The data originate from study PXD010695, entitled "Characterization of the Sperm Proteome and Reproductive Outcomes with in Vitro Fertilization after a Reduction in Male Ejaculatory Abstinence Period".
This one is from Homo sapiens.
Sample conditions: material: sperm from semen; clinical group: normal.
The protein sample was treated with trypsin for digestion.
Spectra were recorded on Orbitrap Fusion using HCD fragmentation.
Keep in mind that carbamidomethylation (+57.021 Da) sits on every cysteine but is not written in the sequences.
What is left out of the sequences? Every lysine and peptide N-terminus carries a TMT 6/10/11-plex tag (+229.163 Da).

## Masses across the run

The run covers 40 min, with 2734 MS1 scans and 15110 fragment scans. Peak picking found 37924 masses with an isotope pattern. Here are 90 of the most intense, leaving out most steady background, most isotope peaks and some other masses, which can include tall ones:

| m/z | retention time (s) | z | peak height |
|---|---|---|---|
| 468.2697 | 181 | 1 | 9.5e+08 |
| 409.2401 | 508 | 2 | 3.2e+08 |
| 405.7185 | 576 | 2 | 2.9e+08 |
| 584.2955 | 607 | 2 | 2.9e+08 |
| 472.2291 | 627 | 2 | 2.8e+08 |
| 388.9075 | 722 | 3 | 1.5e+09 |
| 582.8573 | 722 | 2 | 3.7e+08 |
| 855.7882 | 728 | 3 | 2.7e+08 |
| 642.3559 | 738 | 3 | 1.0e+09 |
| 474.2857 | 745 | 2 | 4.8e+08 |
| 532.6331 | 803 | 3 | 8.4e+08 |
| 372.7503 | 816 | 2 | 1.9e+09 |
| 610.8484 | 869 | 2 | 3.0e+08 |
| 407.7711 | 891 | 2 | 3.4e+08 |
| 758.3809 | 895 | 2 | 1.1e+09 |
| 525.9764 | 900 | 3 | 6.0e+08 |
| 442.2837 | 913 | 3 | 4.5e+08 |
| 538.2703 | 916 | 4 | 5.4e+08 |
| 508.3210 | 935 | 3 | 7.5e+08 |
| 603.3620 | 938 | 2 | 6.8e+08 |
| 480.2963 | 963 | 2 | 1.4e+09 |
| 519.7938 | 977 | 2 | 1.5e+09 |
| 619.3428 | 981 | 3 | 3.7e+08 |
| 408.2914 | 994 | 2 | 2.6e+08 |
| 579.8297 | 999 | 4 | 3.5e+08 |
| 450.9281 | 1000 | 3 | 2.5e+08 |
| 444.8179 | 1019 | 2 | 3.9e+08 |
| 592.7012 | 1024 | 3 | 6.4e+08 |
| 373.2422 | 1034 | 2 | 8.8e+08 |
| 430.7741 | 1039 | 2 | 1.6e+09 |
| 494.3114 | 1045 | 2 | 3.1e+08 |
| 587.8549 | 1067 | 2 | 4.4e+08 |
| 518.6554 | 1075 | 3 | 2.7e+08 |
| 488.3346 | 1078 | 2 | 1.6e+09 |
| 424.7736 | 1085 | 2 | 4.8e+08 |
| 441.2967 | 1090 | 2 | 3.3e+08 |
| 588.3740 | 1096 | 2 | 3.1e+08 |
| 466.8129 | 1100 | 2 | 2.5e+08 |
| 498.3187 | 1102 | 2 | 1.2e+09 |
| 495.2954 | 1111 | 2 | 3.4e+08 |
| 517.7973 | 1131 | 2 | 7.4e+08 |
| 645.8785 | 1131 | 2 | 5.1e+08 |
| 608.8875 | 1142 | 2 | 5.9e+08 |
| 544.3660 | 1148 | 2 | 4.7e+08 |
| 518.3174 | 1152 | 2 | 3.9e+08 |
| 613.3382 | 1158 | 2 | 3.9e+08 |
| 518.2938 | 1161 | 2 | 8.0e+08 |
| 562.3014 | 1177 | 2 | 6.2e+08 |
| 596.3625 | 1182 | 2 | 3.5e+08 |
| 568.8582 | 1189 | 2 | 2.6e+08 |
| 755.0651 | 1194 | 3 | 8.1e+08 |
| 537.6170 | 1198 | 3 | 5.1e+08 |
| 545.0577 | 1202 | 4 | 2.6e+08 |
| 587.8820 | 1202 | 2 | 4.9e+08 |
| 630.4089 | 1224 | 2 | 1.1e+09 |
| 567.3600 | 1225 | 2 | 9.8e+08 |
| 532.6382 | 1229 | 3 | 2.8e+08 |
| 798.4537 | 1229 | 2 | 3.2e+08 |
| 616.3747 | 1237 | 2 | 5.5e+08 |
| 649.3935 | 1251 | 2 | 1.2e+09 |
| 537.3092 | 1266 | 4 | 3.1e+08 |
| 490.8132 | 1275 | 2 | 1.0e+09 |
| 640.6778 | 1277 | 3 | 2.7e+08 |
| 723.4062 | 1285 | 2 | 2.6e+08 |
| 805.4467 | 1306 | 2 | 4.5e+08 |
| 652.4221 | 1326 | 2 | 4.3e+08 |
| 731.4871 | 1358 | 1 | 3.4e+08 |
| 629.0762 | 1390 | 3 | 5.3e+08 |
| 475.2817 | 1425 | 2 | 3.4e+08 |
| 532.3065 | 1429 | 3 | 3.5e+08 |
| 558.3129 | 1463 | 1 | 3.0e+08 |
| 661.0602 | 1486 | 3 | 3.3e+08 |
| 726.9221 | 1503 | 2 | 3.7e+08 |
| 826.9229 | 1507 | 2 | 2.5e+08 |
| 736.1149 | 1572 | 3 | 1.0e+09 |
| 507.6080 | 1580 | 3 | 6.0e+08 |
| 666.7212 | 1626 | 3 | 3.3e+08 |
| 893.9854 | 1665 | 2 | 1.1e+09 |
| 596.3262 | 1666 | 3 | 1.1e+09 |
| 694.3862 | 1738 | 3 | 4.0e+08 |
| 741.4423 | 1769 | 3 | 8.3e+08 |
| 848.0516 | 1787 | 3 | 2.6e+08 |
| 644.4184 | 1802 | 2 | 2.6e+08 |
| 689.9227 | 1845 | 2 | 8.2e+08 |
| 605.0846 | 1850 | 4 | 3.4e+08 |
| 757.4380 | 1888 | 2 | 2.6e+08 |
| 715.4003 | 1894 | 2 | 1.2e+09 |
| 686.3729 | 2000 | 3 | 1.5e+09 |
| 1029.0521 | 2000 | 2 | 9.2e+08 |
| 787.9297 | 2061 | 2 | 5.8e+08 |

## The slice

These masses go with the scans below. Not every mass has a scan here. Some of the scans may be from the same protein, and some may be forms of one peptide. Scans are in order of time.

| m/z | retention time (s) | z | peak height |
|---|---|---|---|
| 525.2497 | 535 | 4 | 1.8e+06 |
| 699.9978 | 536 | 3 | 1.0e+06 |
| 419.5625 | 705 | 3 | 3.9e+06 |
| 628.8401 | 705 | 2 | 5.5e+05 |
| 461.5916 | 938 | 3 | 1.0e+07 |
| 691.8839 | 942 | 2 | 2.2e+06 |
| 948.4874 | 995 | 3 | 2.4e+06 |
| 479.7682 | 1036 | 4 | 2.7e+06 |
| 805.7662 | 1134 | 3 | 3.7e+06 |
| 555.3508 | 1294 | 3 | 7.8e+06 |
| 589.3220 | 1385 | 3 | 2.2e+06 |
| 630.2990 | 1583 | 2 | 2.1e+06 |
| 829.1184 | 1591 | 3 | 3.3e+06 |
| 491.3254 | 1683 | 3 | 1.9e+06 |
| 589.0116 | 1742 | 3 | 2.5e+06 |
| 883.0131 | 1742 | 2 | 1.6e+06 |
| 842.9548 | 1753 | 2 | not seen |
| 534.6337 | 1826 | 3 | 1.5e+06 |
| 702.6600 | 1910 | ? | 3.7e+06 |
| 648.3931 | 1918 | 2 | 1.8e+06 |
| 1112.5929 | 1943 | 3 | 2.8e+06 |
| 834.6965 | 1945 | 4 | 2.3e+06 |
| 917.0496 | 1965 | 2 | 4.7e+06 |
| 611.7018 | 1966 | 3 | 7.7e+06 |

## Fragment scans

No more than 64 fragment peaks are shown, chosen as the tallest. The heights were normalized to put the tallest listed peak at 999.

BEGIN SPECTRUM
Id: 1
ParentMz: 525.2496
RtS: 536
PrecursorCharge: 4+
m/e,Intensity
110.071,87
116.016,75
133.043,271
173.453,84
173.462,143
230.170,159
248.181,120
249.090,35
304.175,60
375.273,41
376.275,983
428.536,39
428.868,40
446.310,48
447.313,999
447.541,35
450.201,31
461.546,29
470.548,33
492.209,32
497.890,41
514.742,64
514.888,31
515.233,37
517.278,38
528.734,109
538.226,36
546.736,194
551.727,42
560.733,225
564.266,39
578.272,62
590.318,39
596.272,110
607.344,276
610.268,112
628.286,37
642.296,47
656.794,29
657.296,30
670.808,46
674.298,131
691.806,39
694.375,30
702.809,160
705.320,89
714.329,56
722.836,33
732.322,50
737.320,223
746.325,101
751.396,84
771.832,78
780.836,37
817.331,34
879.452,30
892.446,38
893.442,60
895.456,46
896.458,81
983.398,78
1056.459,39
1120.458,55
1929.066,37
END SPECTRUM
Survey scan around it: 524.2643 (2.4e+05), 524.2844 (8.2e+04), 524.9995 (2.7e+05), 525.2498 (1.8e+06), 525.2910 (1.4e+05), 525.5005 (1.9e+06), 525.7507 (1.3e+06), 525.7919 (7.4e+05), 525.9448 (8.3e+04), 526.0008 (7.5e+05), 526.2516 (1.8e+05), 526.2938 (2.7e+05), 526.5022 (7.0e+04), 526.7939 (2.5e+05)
Assignment: M(+15.99)ECSETHVQGSCAK 99%
From: Leucine-rich repeat-containing protein 37B (LRRC37B, Q96QE4)
Annotation: 110.071 (immonium H); 133.043 (immonium C(cam)); 230.170 (whole tag); 304.175 (y3++); 376.275 (y1); 447.313 (y2); 551.727 (b7-H2O++); 560.733 (b7++); 590.318 (y3-NH3); 607.344 (y3); 610.268 (b8++); 674.298 (b9++); 694.375 (y4); 702.809 (b10++); 737.320 (b11-H2O++); 746.325 (b11++); 751.396 (y5); 817.331 (b12-H2O++); 879.452 (y6); 983.398 (b6); 1056.459 (b7-CH4SO); 1120.458 (b7)

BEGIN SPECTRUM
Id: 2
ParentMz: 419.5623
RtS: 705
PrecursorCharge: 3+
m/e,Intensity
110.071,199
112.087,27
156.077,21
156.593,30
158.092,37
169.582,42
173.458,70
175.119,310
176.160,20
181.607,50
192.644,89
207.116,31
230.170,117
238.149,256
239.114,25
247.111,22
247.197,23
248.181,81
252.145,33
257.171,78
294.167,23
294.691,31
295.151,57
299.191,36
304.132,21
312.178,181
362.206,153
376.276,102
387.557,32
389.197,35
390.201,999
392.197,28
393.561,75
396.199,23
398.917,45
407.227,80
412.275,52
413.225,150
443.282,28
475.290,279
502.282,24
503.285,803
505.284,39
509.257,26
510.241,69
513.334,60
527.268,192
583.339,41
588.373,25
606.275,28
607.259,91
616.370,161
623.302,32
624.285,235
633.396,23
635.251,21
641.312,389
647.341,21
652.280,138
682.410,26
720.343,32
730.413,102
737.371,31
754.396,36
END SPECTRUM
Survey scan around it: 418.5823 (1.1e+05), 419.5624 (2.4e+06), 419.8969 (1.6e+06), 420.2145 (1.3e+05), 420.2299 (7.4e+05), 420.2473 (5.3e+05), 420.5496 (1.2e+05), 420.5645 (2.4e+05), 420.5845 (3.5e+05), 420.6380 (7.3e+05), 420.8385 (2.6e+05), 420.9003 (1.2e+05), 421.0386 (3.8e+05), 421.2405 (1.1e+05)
Assignment: CIINNTHR 99%
From: Ubiquitin carboxyl-terminal hydrolase 9X (USP9X, Q93008) (or a close relative)
Annotation: 110.071 (immonium H); 112.087 (immonium R-NH3); 156.593 (y2++); 158.092 (y1-NH3); 175.119 (y1); 207.116 (y3++); 230.170 (whole tag); 239.114 (int TH); 294.167 (y2-H2O); 295.151 (y2-NH3); 312.178 (y2); 362.206 (a1); 390.201 (b1); 396.199 (y3-NH3); 413.225 (y3); 475.290 (a2); 503.285 (b2); 509.257 (y4-H2O); 510.241 (y4-NH3); 527.268 (y4); 588.373 (a3); 616.370 (b3); 623.302 (y5-H2O); 624.285 (y5-NH3); 641.312 (y5); 730.413 (b4); 737.371 (y6-NH3); 754.396 (y6)

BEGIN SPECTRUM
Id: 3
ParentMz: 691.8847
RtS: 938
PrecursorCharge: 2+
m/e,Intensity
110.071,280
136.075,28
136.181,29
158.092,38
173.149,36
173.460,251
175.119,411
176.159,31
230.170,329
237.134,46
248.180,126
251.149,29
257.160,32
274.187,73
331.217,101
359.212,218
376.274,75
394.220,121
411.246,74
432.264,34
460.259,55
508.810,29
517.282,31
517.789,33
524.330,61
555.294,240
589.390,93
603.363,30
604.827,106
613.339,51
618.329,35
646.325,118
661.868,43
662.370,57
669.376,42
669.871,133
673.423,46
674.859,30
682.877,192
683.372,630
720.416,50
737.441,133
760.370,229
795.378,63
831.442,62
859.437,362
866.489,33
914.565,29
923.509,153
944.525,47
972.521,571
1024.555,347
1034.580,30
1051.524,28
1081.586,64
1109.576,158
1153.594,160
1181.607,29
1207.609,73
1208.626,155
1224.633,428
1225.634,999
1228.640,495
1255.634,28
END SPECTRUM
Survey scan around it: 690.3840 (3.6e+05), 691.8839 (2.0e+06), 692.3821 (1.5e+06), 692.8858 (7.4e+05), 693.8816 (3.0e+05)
Assignment: ETGENVLHVR 99%
From: Bifunctional UDP-N-acetylglucosamine 2-epimerase/N-acetylmannosamine kinase (GNE, Q9Y223)
Annotation: 110.071 (immonium H); 158.092 (y1-NH3); 175.119 (y1); 230.170 (whole tag); 237.134 (int HV); 251.149 (int LH); 257.160 (y2-NH3); 274.187 (y2); 331.217 (a1); 359.212 (b1); 394.220 (y3-NH3); 411.246 (y3); 432.264 (a2); 460.259 (b2); 517.282 (b3); 524.330 (y4); 555.294 (b8++); 604.827 (b9++); 618.329 (a4); 646.325 (b4); 682.877 (precursor-H2O++); 683.372 (precursor-NH3++); 720.416 (y6-NH3); 737.441 (y6); 760.370 (b5); 831.442 (a6); 859.437 (b6); 866.489 (y7); 923.509 (y8); 944.525 (a7); 972.521 (b7); 1024.555 (y9); 1081.586 (a8); 1109.576 (b8)

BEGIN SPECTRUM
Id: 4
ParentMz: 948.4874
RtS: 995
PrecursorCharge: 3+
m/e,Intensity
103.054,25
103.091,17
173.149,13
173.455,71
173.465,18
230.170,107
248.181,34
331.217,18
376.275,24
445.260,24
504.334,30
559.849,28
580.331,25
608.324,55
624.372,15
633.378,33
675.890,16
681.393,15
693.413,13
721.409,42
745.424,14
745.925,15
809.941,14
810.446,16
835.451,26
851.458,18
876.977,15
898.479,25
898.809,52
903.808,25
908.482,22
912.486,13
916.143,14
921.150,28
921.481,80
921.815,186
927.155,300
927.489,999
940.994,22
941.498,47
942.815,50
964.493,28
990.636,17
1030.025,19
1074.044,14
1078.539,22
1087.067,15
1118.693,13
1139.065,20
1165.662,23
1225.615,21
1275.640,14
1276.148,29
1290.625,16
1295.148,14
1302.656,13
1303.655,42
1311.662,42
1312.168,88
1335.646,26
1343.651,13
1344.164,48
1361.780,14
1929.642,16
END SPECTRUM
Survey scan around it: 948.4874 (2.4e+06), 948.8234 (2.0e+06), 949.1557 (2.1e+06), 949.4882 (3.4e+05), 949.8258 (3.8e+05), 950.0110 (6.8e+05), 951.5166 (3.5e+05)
Assignment: TNYINENM(+15.99)EQNEQKEQK 99%
From: Leucine-rich repeat-containing protein 37B (LRRC37B, Q96QE4)
Annotation: 230.170 (whole tag); 331.217 (b1); 376.275 (y1); 445.260 (b2); 504.334 (y2); 559.849 (y5++); 580.331 (a3); 608.324 (b3); 624.372 (y6++); 633.378 (y3); 681.393 (y7++); 693.413 (a4); 721.409 (b4); 745.424 (y8++); 745.925 (y8++ 13C); 809.941 (y9++); 810.446 (y9++ 13C); 835.451 (b5); 927.155 (precursor-CH4SO+++); 942.815 (precursor-NH3+++); 964.493 (b6); 990.636 (y4); 1078.539 (b7); 1118.693 (y5); 1290.625 (b9-CH4SO); 1361.780 (y7)

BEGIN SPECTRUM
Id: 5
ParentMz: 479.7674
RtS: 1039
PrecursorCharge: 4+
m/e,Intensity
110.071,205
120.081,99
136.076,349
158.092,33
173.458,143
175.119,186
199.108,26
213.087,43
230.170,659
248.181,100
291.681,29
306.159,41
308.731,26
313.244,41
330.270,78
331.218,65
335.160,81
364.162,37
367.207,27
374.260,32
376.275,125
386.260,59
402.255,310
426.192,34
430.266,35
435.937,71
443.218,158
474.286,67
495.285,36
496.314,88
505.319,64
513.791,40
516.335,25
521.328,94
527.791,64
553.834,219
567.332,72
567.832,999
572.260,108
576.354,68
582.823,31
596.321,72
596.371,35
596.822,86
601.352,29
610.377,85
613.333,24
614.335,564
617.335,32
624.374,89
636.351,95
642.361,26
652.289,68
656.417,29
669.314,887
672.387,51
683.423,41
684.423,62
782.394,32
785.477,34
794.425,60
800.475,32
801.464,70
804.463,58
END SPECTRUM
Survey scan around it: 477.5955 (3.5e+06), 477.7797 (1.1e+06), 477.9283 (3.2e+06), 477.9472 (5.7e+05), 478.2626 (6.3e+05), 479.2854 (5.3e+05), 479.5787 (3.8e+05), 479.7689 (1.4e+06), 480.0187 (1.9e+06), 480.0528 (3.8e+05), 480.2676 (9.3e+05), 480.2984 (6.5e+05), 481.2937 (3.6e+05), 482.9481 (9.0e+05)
Assignment: TAPDYKIPEHMR 99%
From: Cilia- and flagella-associated protein 44 (CFAP44, Q96MT7)
Annotation: 110.071 (immonium H); 136.076 (immonium Y); 158.092 (y1-NH3); 175.119 (y1); 213.087 (int PD); 230.170 (whole tag); 306.159 (y2); 331.218 (b1); 335.160 (y5++); 364.162 (int PEH); 374.260 (a2); 402.255 (b2); 426.192 (y3-NH3); 443.218 (y3); 521.328 (int YK); 567.832 (b6++); 572.260 (y4); 596.321 (b4-H2O); 614.335 (b4); 624.374 (b7++); 636.351 (int DYK); 652.289 (y5-NH3); 669.314 (y5); 782.394 (y6)

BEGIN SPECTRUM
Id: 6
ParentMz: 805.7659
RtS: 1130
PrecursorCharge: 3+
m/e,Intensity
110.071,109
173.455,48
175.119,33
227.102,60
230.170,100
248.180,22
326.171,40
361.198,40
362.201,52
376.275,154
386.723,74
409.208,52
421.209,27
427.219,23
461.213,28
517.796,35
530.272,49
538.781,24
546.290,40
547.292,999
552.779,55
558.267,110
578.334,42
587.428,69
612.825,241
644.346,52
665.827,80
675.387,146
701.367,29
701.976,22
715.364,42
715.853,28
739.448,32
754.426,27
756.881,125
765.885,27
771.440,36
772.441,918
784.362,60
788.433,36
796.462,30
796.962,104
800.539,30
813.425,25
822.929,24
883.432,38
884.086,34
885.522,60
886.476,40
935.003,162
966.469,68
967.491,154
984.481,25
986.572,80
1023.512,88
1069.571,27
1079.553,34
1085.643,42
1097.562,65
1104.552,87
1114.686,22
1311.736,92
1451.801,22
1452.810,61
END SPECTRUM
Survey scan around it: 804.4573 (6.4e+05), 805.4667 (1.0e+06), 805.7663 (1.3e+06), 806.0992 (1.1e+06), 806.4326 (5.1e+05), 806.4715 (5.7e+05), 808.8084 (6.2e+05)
Assignment: TTDPPPEHPEVTLPPSDK 99%
From: Leucine-rich repeat-containing protein 37B (LRRC37B, Q96QE4)
Annotation: 110.071 (immonium H); 227.102 (int PE); 230.170 (whole tag); 326.171 (int PEV); 376.275 (y1); 386.723 (y5++); 421.209 (int PPPE); 427.219 (int PEVT); 461.213 (int PPEH); 547.292 (b3); 552.779 (b8++); 558.267 (int PPPEH); 578.334 (y3); 644.346 (b4); 665.827 (b10++); 675.387 (y4); 715.364 (b11++); 754.426 (y5-H2O); 756.881 (b12-H2O++); 765.885 (b12++); 772.441 (y5); 813.425 (b13-H2O++); 885.522 (y6); 886.476 (y14++); 935.003 (y15++); 967.491 (b7); 986.572 (y7); 1085.643 (y8); 1104.552 (b8); 1311.736 (y10)

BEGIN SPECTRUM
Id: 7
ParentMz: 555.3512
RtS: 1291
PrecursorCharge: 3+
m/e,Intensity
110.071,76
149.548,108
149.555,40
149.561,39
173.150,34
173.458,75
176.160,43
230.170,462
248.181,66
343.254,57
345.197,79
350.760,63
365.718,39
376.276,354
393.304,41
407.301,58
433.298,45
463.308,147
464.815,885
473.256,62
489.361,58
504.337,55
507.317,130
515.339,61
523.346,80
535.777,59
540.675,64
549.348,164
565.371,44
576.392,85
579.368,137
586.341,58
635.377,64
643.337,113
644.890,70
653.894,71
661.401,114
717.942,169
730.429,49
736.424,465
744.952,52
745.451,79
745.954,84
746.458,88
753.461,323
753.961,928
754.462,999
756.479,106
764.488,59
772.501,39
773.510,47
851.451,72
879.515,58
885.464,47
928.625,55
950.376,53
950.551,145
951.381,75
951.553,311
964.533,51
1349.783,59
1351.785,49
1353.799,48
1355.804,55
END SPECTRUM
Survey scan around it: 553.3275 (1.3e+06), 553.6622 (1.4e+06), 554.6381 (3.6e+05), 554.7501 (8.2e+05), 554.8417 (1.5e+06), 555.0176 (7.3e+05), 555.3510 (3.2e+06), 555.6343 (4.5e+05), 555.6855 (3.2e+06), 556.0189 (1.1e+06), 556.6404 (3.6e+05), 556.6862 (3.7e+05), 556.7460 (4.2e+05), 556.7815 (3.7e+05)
Assignment: LKLDTQMK 99%
From: Cilia- and flagella-associated protein 44 (CFAP44, Q96MT7)
Annotation: 230.170 (whole tag); 343.254 (b1); 350.760 (b2++); 376.276 (y1); 407.301 (b3++); 464.815 (b4++); 507.317 (y2); 515.339 (b5++); 549.348 (precursor-H2O+++); 579.368 (b6++); 635.377 (y3); 644.890 (b7++); 661.401 (y7++); 736.424 (y4); 851.451 (y5); 928.625 (b4); 964.533 (y6)

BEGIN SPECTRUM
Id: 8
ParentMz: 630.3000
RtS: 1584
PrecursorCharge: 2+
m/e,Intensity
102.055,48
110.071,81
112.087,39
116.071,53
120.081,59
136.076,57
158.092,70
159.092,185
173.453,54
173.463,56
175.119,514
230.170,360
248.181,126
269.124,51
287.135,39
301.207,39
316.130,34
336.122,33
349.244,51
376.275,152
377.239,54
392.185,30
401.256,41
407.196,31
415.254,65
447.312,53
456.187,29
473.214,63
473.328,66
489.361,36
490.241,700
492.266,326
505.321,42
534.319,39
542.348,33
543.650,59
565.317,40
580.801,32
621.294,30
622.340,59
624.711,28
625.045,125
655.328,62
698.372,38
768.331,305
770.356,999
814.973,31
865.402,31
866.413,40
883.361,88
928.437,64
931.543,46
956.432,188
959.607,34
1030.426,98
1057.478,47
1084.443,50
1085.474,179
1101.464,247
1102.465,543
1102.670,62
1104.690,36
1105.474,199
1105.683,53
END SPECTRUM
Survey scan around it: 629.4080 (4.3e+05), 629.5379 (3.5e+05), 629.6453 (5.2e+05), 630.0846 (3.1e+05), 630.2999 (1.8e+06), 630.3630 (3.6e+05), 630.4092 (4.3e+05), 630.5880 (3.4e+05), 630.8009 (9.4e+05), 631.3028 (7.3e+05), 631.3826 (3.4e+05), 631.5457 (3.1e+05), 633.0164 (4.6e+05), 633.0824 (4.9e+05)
Assignment: FDYDWER 99%
From: Ubiquitin carboxyl-terminal hydrolase 9X (USP9X, Q93008) (or a close relative)
Annotation: 102.055 (immonium E); 112.087 (immonium R-NH3); 120.081 (immonium F); 136.076 (immonium Y); 158.092 (y1-NH3); 159.092 (immonium W); 175.119 (y1); 230.170 (whole tag); 287.135 (y2-NH3); 316.130 (int WE); 349.244 (a1); 377.239 (b1); 473.214 (y3-NH3); 490.241 (y3); 492.266 (b2); 621.294 (precursor-H2O++); 655.328 (b3); 768.331 (y5); 770.356 (b4); 883.361 (y6); 928.437 (a5); 956.432 (b5); 1057.478 (a6); 1085.474 (b6)

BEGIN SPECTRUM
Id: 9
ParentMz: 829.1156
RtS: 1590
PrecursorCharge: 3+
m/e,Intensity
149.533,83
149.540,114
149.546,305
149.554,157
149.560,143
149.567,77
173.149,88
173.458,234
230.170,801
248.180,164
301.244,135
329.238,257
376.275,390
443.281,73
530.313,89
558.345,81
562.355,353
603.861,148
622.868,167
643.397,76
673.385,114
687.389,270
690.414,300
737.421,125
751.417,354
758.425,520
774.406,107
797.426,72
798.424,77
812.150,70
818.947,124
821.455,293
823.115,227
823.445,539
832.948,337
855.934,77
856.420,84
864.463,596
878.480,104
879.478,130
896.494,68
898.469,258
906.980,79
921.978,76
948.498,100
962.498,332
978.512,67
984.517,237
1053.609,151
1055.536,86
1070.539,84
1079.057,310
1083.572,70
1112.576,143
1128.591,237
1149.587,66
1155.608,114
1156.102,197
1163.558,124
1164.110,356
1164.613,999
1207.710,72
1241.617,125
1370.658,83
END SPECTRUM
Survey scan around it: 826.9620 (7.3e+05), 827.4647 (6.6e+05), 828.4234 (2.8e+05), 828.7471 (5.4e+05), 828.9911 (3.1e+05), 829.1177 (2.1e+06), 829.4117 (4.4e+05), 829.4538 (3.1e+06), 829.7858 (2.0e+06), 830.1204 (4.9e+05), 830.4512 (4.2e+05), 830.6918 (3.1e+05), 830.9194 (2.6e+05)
Assignment: VNSLDKEEQYMQWK 99%
From: Cilia- and flagella-associated protein 44 (CFAP44, Q96MT7)
Annotation: 230.170 (whole tag); 301.244 (a1); 329.238 (b1); 376.275 (y1); 443.281 (b2); 530.313 (b3); 558.345 (b6++); 562.355 (y2); 622.868 (b7++); 643.397 (b4); 673.385 (y3-NH3); 687.389 (b8++); 690.414 (y3); 751.417 (b9++); 758.425 (b5); 821.455 (y4); 823.115 (precursor-H2O+++); 823.445 (precursor-NH3+++); 832.948 (b10++); 864.463 (y9++); 898.469 (b11++); 921.978 (y10++); 962.498 (b12++); 978.512 (y11++); 984.517 (y5); 1055.536 (b13++); 1070.539 (y13-NH3++); 1079.057 (y13++); 1112.576 (y6); 1241.617 (y7); 1370.658 (y8)

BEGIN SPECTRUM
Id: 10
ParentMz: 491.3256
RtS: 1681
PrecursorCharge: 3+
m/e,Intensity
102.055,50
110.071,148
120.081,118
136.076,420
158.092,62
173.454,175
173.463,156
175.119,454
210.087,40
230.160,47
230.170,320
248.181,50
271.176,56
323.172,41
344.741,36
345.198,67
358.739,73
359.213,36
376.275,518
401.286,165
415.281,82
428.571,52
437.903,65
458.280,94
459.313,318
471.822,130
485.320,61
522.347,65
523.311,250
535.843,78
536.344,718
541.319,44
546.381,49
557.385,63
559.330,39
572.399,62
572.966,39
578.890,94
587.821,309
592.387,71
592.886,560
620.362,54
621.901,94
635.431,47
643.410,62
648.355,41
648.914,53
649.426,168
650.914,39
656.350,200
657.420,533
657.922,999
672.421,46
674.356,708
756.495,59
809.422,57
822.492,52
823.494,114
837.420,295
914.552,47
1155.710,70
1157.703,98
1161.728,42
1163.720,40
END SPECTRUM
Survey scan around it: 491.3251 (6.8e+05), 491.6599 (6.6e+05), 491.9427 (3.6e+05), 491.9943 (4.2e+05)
Assignment: EKLLELIR 95%
From: Ubiquitin carboxyl-terminal hydrolase 9X (USP9X, Q93008) (or a close relative)
Annotation: 102.055 (immonium E); 158.092 (y1-NH3); 175.119 (y1); 230.170 (whole tag); 271.176 (y2-NH3); 358.739 (b2++); 359.213 (b1); 401.286 (y3); 415.281 (b3++); 471.822 (b4++); 485.320 (precursor-H2O+++); 536.344 (b5++); 557.385 (y7++); 592.886 (b6++); 643.410 (y5); 649.426 (b7++); 756.495 (y6)

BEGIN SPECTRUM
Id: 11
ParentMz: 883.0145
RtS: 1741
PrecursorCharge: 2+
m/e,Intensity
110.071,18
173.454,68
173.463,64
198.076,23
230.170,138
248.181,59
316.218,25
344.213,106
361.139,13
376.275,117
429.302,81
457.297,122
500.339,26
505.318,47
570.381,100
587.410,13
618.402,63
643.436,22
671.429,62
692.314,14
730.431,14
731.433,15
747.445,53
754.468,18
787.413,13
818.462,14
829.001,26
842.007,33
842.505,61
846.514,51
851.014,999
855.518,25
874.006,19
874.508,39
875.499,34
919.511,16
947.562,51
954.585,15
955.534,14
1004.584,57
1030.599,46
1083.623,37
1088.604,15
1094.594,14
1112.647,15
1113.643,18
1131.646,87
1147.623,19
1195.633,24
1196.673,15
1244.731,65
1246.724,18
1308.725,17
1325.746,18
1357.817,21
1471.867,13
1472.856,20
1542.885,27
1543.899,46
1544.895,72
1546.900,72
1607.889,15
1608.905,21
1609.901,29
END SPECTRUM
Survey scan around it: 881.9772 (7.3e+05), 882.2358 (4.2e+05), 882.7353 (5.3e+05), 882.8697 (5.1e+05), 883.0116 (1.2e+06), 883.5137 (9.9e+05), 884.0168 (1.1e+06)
Assignment: NILTM(+15.99)TVELEK 99%
From: Leucine-rich repeat-containing protein 37B (LRRC37B, Q96QE4)
Annotation: 230.170 (whole tag); 316.218 (a1); 344.213 (b1); 376.275 (y1); 429.302 (a2); 457.297 (b2); 505.318 (y2); 570.381 (b3); 618.402 (y3); 643.436 (a4); 671.429 (b4); 747.445 (y4); 754.468 (b5-CH4SO); 818.462 (b5); 846.514 (y5); 851.014 (precursor-CH4SO++); 855.518 (b6-CH4SO); 874.006 (precursor-H2O++); 874.508 (precursor-H2O++ 13C); 919.511 (b6); 947.562 (y6); 954.585 (b7-CH4SO); 1030.599 (y7-CH4SO); 1083.623 (b8-CH4SO); 1094.594 (y7); 1131.646 (y8-CH4SO); 1147.623 (b8); 1195.633 (y8); 1244.731 (y9-CH4SO); 1308.725 (y9); 1325.746 (b10-CH4SO); 1357.817 (y10-CH4SO)

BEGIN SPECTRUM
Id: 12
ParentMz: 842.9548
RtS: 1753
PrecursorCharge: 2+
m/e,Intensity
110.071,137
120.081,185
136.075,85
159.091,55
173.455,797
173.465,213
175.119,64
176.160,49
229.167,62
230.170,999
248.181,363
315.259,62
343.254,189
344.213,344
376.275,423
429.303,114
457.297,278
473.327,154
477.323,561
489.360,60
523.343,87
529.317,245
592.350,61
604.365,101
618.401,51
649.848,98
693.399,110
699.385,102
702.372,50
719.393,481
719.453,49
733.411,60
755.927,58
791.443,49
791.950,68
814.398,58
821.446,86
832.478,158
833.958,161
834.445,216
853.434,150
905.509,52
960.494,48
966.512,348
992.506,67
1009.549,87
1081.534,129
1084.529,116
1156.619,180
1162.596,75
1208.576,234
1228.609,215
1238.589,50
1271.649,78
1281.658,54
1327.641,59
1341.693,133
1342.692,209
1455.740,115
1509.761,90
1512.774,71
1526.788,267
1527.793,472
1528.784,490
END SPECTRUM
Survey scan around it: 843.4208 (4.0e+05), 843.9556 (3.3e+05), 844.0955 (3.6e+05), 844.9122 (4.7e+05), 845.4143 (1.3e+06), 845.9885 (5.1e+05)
Assignment: NIFDLCTDTK 99%
From: DDB1- and CUL4-associated factor 1 (DCAF1, Q9Y4B6)
Annotation: 120.081 (immonium F); 230.170 (whole tag); 344.213 (b1); 376.275 (y1); 429.303 (a2); 457.297 (b2); 477.323 (y2); 592.350 (y3); 604.365 (b3); 693.399 (y4); 702.372 (b4-NH3); 719.393 (b4); 832.478 (b5); 834.445 (precursor-NH3++); 853.434 (y5); 966.512 (y6); 992.506 (b6); 1081.534 (y7); 1208.576 (b8); 1228.609 (y8); 1341.693 (y9); 1342.692 (y9 13C)

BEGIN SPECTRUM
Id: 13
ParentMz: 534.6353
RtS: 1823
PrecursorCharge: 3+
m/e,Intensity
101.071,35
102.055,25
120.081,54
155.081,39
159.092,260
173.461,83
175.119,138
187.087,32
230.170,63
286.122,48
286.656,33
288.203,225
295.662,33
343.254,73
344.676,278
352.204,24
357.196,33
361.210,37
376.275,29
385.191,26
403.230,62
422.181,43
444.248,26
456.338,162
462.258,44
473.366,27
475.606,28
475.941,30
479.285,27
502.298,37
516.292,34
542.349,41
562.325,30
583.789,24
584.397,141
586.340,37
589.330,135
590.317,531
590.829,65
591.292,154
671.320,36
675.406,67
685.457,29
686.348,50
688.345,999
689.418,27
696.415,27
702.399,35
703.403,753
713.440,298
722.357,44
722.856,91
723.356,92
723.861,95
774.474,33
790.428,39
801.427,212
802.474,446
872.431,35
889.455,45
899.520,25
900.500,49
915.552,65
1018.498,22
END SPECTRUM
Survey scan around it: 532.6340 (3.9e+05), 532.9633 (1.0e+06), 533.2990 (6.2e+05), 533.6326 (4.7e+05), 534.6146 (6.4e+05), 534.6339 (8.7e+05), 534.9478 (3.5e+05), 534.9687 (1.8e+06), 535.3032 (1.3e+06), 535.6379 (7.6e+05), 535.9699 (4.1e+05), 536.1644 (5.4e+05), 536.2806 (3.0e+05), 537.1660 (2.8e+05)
Assignment: LIQEWNSVDLR 99%
From: Bifunctional UDP-N-acetylglucosamine 2-epimerase/N-acetylmannosamine kinase (GNE, Q9Y223)
Annotation: 101.071 (immonium Q); 102.055 (immonium E); 159.092 (immonium W); 175.119 (y1); 230.170 (whole tag); 286.656 (y5-NH3++); 288.203 (y2); 343.254 (b1); 403.230 (y3); 456.338 (b2); 502.298 (y4); 584.397 (b3); 589.330 (y5); 686.348 (y6-NH3); 696.415 (b4-NH3); 713.440 (b4); 872.431 (y7-NH3); 889.455 (y7); 899.520 (b5); 1018.498 (y8)

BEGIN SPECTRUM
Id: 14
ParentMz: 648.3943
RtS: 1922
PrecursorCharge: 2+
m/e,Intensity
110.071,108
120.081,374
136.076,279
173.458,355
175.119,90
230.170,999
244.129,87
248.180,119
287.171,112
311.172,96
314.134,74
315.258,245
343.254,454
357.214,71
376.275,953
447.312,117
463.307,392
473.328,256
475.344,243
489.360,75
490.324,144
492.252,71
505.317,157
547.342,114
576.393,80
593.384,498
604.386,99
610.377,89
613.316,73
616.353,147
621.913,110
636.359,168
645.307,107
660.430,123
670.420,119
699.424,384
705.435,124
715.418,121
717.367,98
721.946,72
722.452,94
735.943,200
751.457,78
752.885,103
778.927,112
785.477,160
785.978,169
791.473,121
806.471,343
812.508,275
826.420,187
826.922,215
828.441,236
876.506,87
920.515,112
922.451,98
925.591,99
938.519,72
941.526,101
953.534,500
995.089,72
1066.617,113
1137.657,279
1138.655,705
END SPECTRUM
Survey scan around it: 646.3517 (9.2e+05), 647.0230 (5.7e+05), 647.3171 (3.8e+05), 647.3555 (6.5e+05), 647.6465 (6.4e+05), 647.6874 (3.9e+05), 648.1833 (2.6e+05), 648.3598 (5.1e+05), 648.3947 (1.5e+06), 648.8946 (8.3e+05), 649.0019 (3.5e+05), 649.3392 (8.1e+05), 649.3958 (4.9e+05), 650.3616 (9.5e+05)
Assignment: IFGLMEK 99%
From: Regulator of G-protein signaling 3 (RGS3, P49796)
Annotation: 120.081 (immonium F); 230.170 (whole tag); 315.258 (a1); 343.254 (b1); 376.275 (y1); 490.324 (b2); 505.317 (y2); 547.342 (b3); 636.359 (y3); 660.430 (b4); 791.473 (b5); 806.471 (y5); 920.515 (b6); 953.534 (y6)

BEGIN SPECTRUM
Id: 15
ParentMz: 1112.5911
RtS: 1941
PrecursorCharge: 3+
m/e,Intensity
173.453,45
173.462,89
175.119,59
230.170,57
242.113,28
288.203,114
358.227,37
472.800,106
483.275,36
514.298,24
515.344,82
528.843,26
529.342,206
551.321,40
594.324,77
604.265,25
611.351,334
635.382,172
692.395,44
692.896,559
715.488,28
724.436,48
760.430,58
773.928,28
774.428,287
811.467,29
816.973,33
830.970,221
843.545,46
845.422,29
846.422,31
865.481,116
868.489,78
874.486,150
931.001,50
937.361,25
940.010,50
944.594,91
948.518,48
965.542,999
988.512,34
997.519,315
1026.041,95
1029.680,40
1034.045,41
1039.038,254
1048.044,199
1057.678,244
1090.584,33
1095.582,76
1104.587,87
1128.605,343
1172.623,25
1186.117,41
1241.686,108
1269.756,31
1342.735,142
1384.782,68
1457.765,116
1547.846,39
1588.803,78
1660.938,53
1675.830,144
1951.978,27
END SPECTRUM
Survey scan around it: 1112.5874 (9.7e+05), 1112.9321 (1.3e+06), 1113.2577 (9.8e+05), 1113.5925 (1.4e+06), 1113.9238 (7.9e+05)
Assignment: QKQTLPDDYLSMDTLYPGSLPPELR 99%
From: Leucine-rich repeat-containing protein 37B (LRRC37B, Q96QE4)
Annotation: 175.119 (y1); 230.170 (whole tag); 242.113 (int PGS); 288.203 (y2); 358.227 (b1); 472.800 (b4++); 483.275 (y9++); 514.298 (y4); 529.342 (b5++); 594.324 (y5-NH3); 604.265 (int PDDYL); 611.351 (y5); 635.382 (b7++); 692.896 (b8++); 715.488 (b2); 724.436 (y6); 774.428 (b9++); 811.467 (y7); 830.970 (b10++); 843.545 (b3); 865.481 (b11-H2O++); 868.489 (y8); 874.486 (b11++); 931.001 (b12-H2O++); 940.010 (b12++); 944.594 (b4); 948.518 (y9-NH3); 965.542 (y9); 988.512 (b13-H2O++); 997.519 (b13++); 1029.680 (a5); 1039.038 (b14-H2O++); 1048.044 (b14++); 1057.678 (b5); 1095.582 (b15-H2O++); 1104.587 (b15++); 1128.605 (y10); 1186.117 (b16++); 1241.686 (y11); 1269.756 (b7); 1342.735 (y12); 1384.782 (b8); 1457.765 (y13); 1547.846 (b9); 1588.803 (y14); 1660.938 (b10); 1675.830 (y15); 1951.978 (y17)

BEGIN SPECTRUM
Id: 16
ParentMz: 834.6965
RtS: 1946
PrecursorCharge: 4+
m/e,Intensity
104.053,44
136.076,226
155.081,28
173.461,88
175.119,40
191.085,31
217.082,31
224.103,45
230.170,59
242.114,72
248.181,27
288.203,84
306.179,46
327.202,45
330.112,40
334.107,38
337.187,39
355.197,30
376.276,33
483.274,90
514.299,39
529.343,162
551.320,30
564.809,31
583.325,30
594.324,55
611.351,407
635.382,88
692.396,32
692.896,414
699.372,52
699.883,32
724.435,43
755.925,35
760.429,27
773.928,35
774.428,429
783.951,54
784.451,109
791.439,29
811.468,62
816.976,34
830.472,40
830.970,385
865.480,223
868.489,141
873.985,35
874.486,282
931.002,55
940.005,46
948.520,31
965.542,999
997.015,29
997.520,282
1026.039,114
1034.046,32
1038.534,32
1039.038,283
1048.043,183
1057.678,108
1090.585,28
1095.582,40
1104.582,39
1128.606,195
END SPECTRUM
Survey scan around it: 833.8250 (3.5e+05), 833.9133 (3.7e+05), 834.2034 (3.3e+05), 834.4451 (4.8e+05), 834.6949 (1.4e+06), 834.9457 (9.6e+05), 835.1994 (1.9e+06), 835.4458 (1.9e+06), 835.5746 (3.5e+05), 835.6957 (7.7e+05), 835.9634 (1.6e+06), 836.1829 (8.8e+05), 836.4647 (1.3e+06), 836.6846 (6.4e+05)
The same neutral mass as scan 15, at another charge and at about the same time. Shared peaks include that scan's y4, y5, y6, y7, y8, y9, y9++ and y10.
Assignment: QKQTLPDDYLSMDTLYPGSLPPELR 99%
From: Leucine-rich repeat-containing protein 37B (LRRC37B, Q96QE4)
Annotation: 104.053 (immonium M); 136.076 (immonium Y); 155.081 (int PG); 175.119 (y1); 217.082 (int DT); 224.103 (int PGS-H2O); 230.170 (whole tag); 242.114 (int PGS); 288.203 (y2); 306.179 (y5++); 334.107 (int SMD); 355.197 (int PGSL); 483.274 (y9++); 514.299 (y4); 529.343 (b5++); 564.809 (y10++); 594.324 (y5-NH3); 611.351 (y5); 635.382 (b7++); 692.896 (b8++); 724.435 (y6); 774.428 (b9++); 811.468 (y7); 830.970 (b10++); 865.480 (b11-H2O++); 868.489 (y8); 874.486 (b11++); 931.002 (b12-H2O++); 940.005 (b12++); 948.520 (y9-NH3); 965.542 (y9); 997.520 (b13++); 1039.038 (b14-H2O++); 1048.043 (b14++); 1057.678 (b5); 1095.582 (b15-H2O++); 1104.582 (b15++); 1128.606 (y10)

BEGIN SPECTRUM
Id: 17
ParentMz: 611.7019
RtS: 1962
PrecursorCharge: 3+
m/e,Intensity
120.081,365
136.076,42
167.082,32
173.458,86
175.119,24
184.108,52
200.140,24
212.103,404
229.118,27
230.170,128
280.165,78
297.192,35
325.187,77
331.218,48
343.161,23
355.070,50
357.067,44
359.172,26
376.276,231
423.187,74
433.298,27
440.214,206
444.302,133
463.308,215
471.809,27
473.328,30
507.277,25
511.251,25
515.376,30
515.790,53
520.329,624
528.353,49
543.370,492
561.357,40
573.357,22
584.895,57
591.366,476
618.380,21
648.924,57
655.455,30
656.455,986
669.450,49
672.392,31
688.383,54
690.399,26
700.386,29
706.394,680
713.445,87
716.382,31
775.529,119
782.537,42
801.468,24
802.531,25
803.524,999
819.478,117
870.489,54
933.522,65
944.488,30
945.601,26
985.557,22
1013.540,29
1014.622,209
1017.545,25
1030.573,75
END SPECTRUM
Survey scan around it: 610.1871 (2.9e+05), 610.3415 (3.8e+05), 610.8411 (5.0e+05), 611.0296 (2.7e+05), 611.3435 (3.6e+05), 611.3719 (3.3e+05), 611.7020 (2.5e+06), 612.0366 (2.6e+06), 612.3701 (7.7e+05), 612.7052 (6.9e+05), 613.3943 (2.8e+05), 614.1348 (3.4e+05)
Assignment: TLVLFPNIDAGSK 99%
From: Bifunctional UDP-N-acetylglucosamine 2-epimerase/N-acetylmannosamine kinase (GNE, Q9Y223)
Annotation: 120.081 (immonium F); 184.108 (int PN-CO); 212.103 (int PN); 229.118 (int ID); 230.170 (whole tag); 325.187 (int PNI); 331.218 (b1); 343.161 (int NID); 359.172 (int FPN); 376.276 (y1); 440.214 (int PNID); 444.302 (b2); 463.308 (y2); 507.277 (y8-NH3++); 511.251 (int PNIDA); 515.376 (a3); 515.790 (y8++); 520.329 (y3); 543.370 (b3); 573.357 (y4-H2O); 591.366 (y4); 656.455 (b4); 688.383 (y5-H2O); 706.394 (y5); 775.529 (a5); 801.468 (y6-H2O); 803.524 (b5); 819.478 (y6); 933.522 (y7); 1013.540 (y8-NH3); 1014.622 (b7); 1030.573 (y8)

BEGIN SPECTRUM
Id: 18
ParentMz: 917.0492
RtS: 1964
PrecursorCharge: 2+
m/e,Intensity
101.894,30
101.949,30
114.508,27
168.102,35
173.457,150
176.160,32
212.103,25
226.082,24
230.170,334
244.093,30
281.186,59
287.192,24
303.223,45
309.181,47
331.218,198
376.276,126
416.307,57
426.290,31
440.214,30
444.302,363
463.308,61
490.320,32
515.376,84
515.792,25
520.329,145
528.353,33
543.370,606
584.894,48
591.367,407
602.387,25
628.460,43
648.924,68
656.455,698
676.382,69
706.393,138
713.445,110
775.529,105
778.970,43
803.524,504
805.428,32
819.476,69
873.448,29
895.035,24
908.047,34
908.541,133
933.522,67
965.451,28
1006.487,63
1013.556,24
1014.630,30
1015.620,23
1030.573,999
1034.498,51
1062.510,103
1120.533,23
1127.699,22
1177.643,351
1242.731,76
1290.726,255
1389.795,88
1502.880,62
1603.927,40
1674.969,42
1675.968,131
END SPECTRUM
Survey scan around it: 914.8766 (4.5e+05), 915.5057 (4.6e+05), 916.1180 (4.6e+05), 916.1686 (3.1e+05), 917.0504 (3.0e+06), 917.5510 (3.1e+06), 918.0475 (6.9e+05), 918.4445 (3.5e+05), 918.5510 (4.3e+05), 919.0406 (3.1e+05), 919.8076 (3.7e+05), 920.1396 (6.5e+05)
Same neutral mass as scan 17, in a different charge state and at about the same time. Shared peaks include that scan's y2, y3, y4, y5, y6, y7, y8 and y8++.
Assignment: TLVLFPNIDAGSK 99%
From: Bifunctional UDP-N-acetylglucosamine 2-epimerase/N-acetylmannosamine kinase (GNE, Q9Y223)
Annotation: 212.103 (int PN); 230.170 (whole tag); 244.093 (int DAG); 303.223 (a1); 331.218 (b1); 376.276 (y1); 416.307 (a2); 426.290 (b2-H2O); 440.214 (int PNID); 444.302 (b2); 463.308 (y2); 515.376 (a3); 515.792 (y8++); 520.329 (y3); 543.370 (b3); 591.367 (y4); 628.460 (a4); 656.455 (b4); 706.393 (y5); 775.529 (a5); 803.524 (b5); 819.476 (y6); 908.047 (precursor-H2O++); 908.541 (precursor-NH3++); 933.522 (y7); 1013.556 (y8-NH3); 1030.573 (y8); 1127.699 (b8); 1177.643 (y9); 1242.731 (b9); 1290.726 (y10); 1389.795 (y11); 1502.880 (y12)

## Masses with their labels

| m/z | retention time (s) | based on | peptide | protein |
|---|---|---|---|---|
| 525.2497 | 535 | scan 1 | M(+15.99)ECSETHVQGSCAK | LRRC37B |
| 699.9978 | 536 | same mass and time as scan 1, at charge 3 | M(+15.99)ECSETHVQGSCAK | LRRC37B |
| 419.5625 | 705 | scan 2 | CIINNTHR | USP9X (or a close relative) |
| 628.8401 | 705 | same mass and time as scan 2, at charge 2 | CIINNTHR | USP9X (or a close relative) |
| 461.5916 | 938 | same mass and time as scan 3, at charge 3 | ETGENVLHVR | GNE |
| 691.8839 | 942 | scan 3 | ETGENVLHVR | GNE |
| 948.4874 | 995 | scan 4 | TNYINENM(+15.99)EQNEQKEQK | LRRC37B |
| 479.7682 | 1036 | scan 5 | TAPDYKIPEHMR | CFAP44 |
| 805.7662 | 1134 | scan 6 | TTDPPPEHPEVTLPPSDK | LRRC37B |
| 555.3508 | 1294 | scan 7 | LKLDTQMK | CFAP44 |
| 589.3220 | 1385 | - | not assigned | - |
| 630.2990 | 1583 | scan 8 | FDYDWER | USP9X (or a close relative) |
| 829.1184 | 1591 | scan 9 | VNSLDKEEQYMQWK | CFAP44 |
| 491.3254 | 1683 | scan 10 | EKLLELIR | USP9X (or a close relative) |
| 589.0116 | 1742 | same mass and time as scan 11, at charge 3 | NILTM(+15.99)TVELEK | LRRC37B |
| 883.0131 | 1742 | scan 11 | NILTM(+15.99)TVELEK | LRRC37B |
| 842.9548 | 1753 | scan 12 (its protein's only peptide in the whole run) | NIFDLCTDTK | DCAF1 (rests on one peptide) |
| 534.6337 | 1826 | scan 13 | LIQEWNSVDLR | GNE |
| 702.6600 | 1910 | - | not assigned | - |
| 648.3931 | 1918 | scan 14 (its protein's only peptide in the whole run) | IFGLMEK | RGS3 (rests on one peptide) |
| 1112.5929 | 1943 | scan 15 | QKQTLPDDYLSMDTLYPGSLPPELR | LRRC37B |
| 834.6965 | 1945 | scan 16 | QKQTLPDDYLSMDTLYPGSLPPELR | LRRC37B |
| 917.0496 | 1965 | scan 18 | TLVLFPNIDAGSK | GNE |
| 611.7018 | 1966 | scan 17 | TLVLFPNIDAGSK | GNE |

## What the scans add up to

- Scans 1, 4, 6, 11, 15 and 16: 5 peptides of Leucine-rich repeat-containing protein 37B (LRRC37B, Q96QE4). These scans cover residues 218-242, 386-403, 697-707, 828-841 and 873-889 of its 947 residues.
- Scans 2, 8 and 10: 3 peptides of Ubiquitin carboxyl-terminal hydrolase 9X (USP9X, Q93008). These scans cover residues 147-154, 485-492 and 1800-1806 of its 2554 residues. Each could also come from a close relative.
- Scans 3, 13, 17 and 18: 3 peptides of Bifunctional UDP-N-acetylglucosamine 2-epimerase/N-acetylmannosamine kinase (GNE, Q9Y223). These scans cover residues 247-259, 326-335 and 491-501 of its 722 residues.
- Scans 5, 7 and 9: 3 peptides of Cilia- and flagella-associated protein 44 (CFAP44, Q96MT7). These scans cover residues 1178-1189, 1392-1399 and 1429-1442 of its 1854 residues.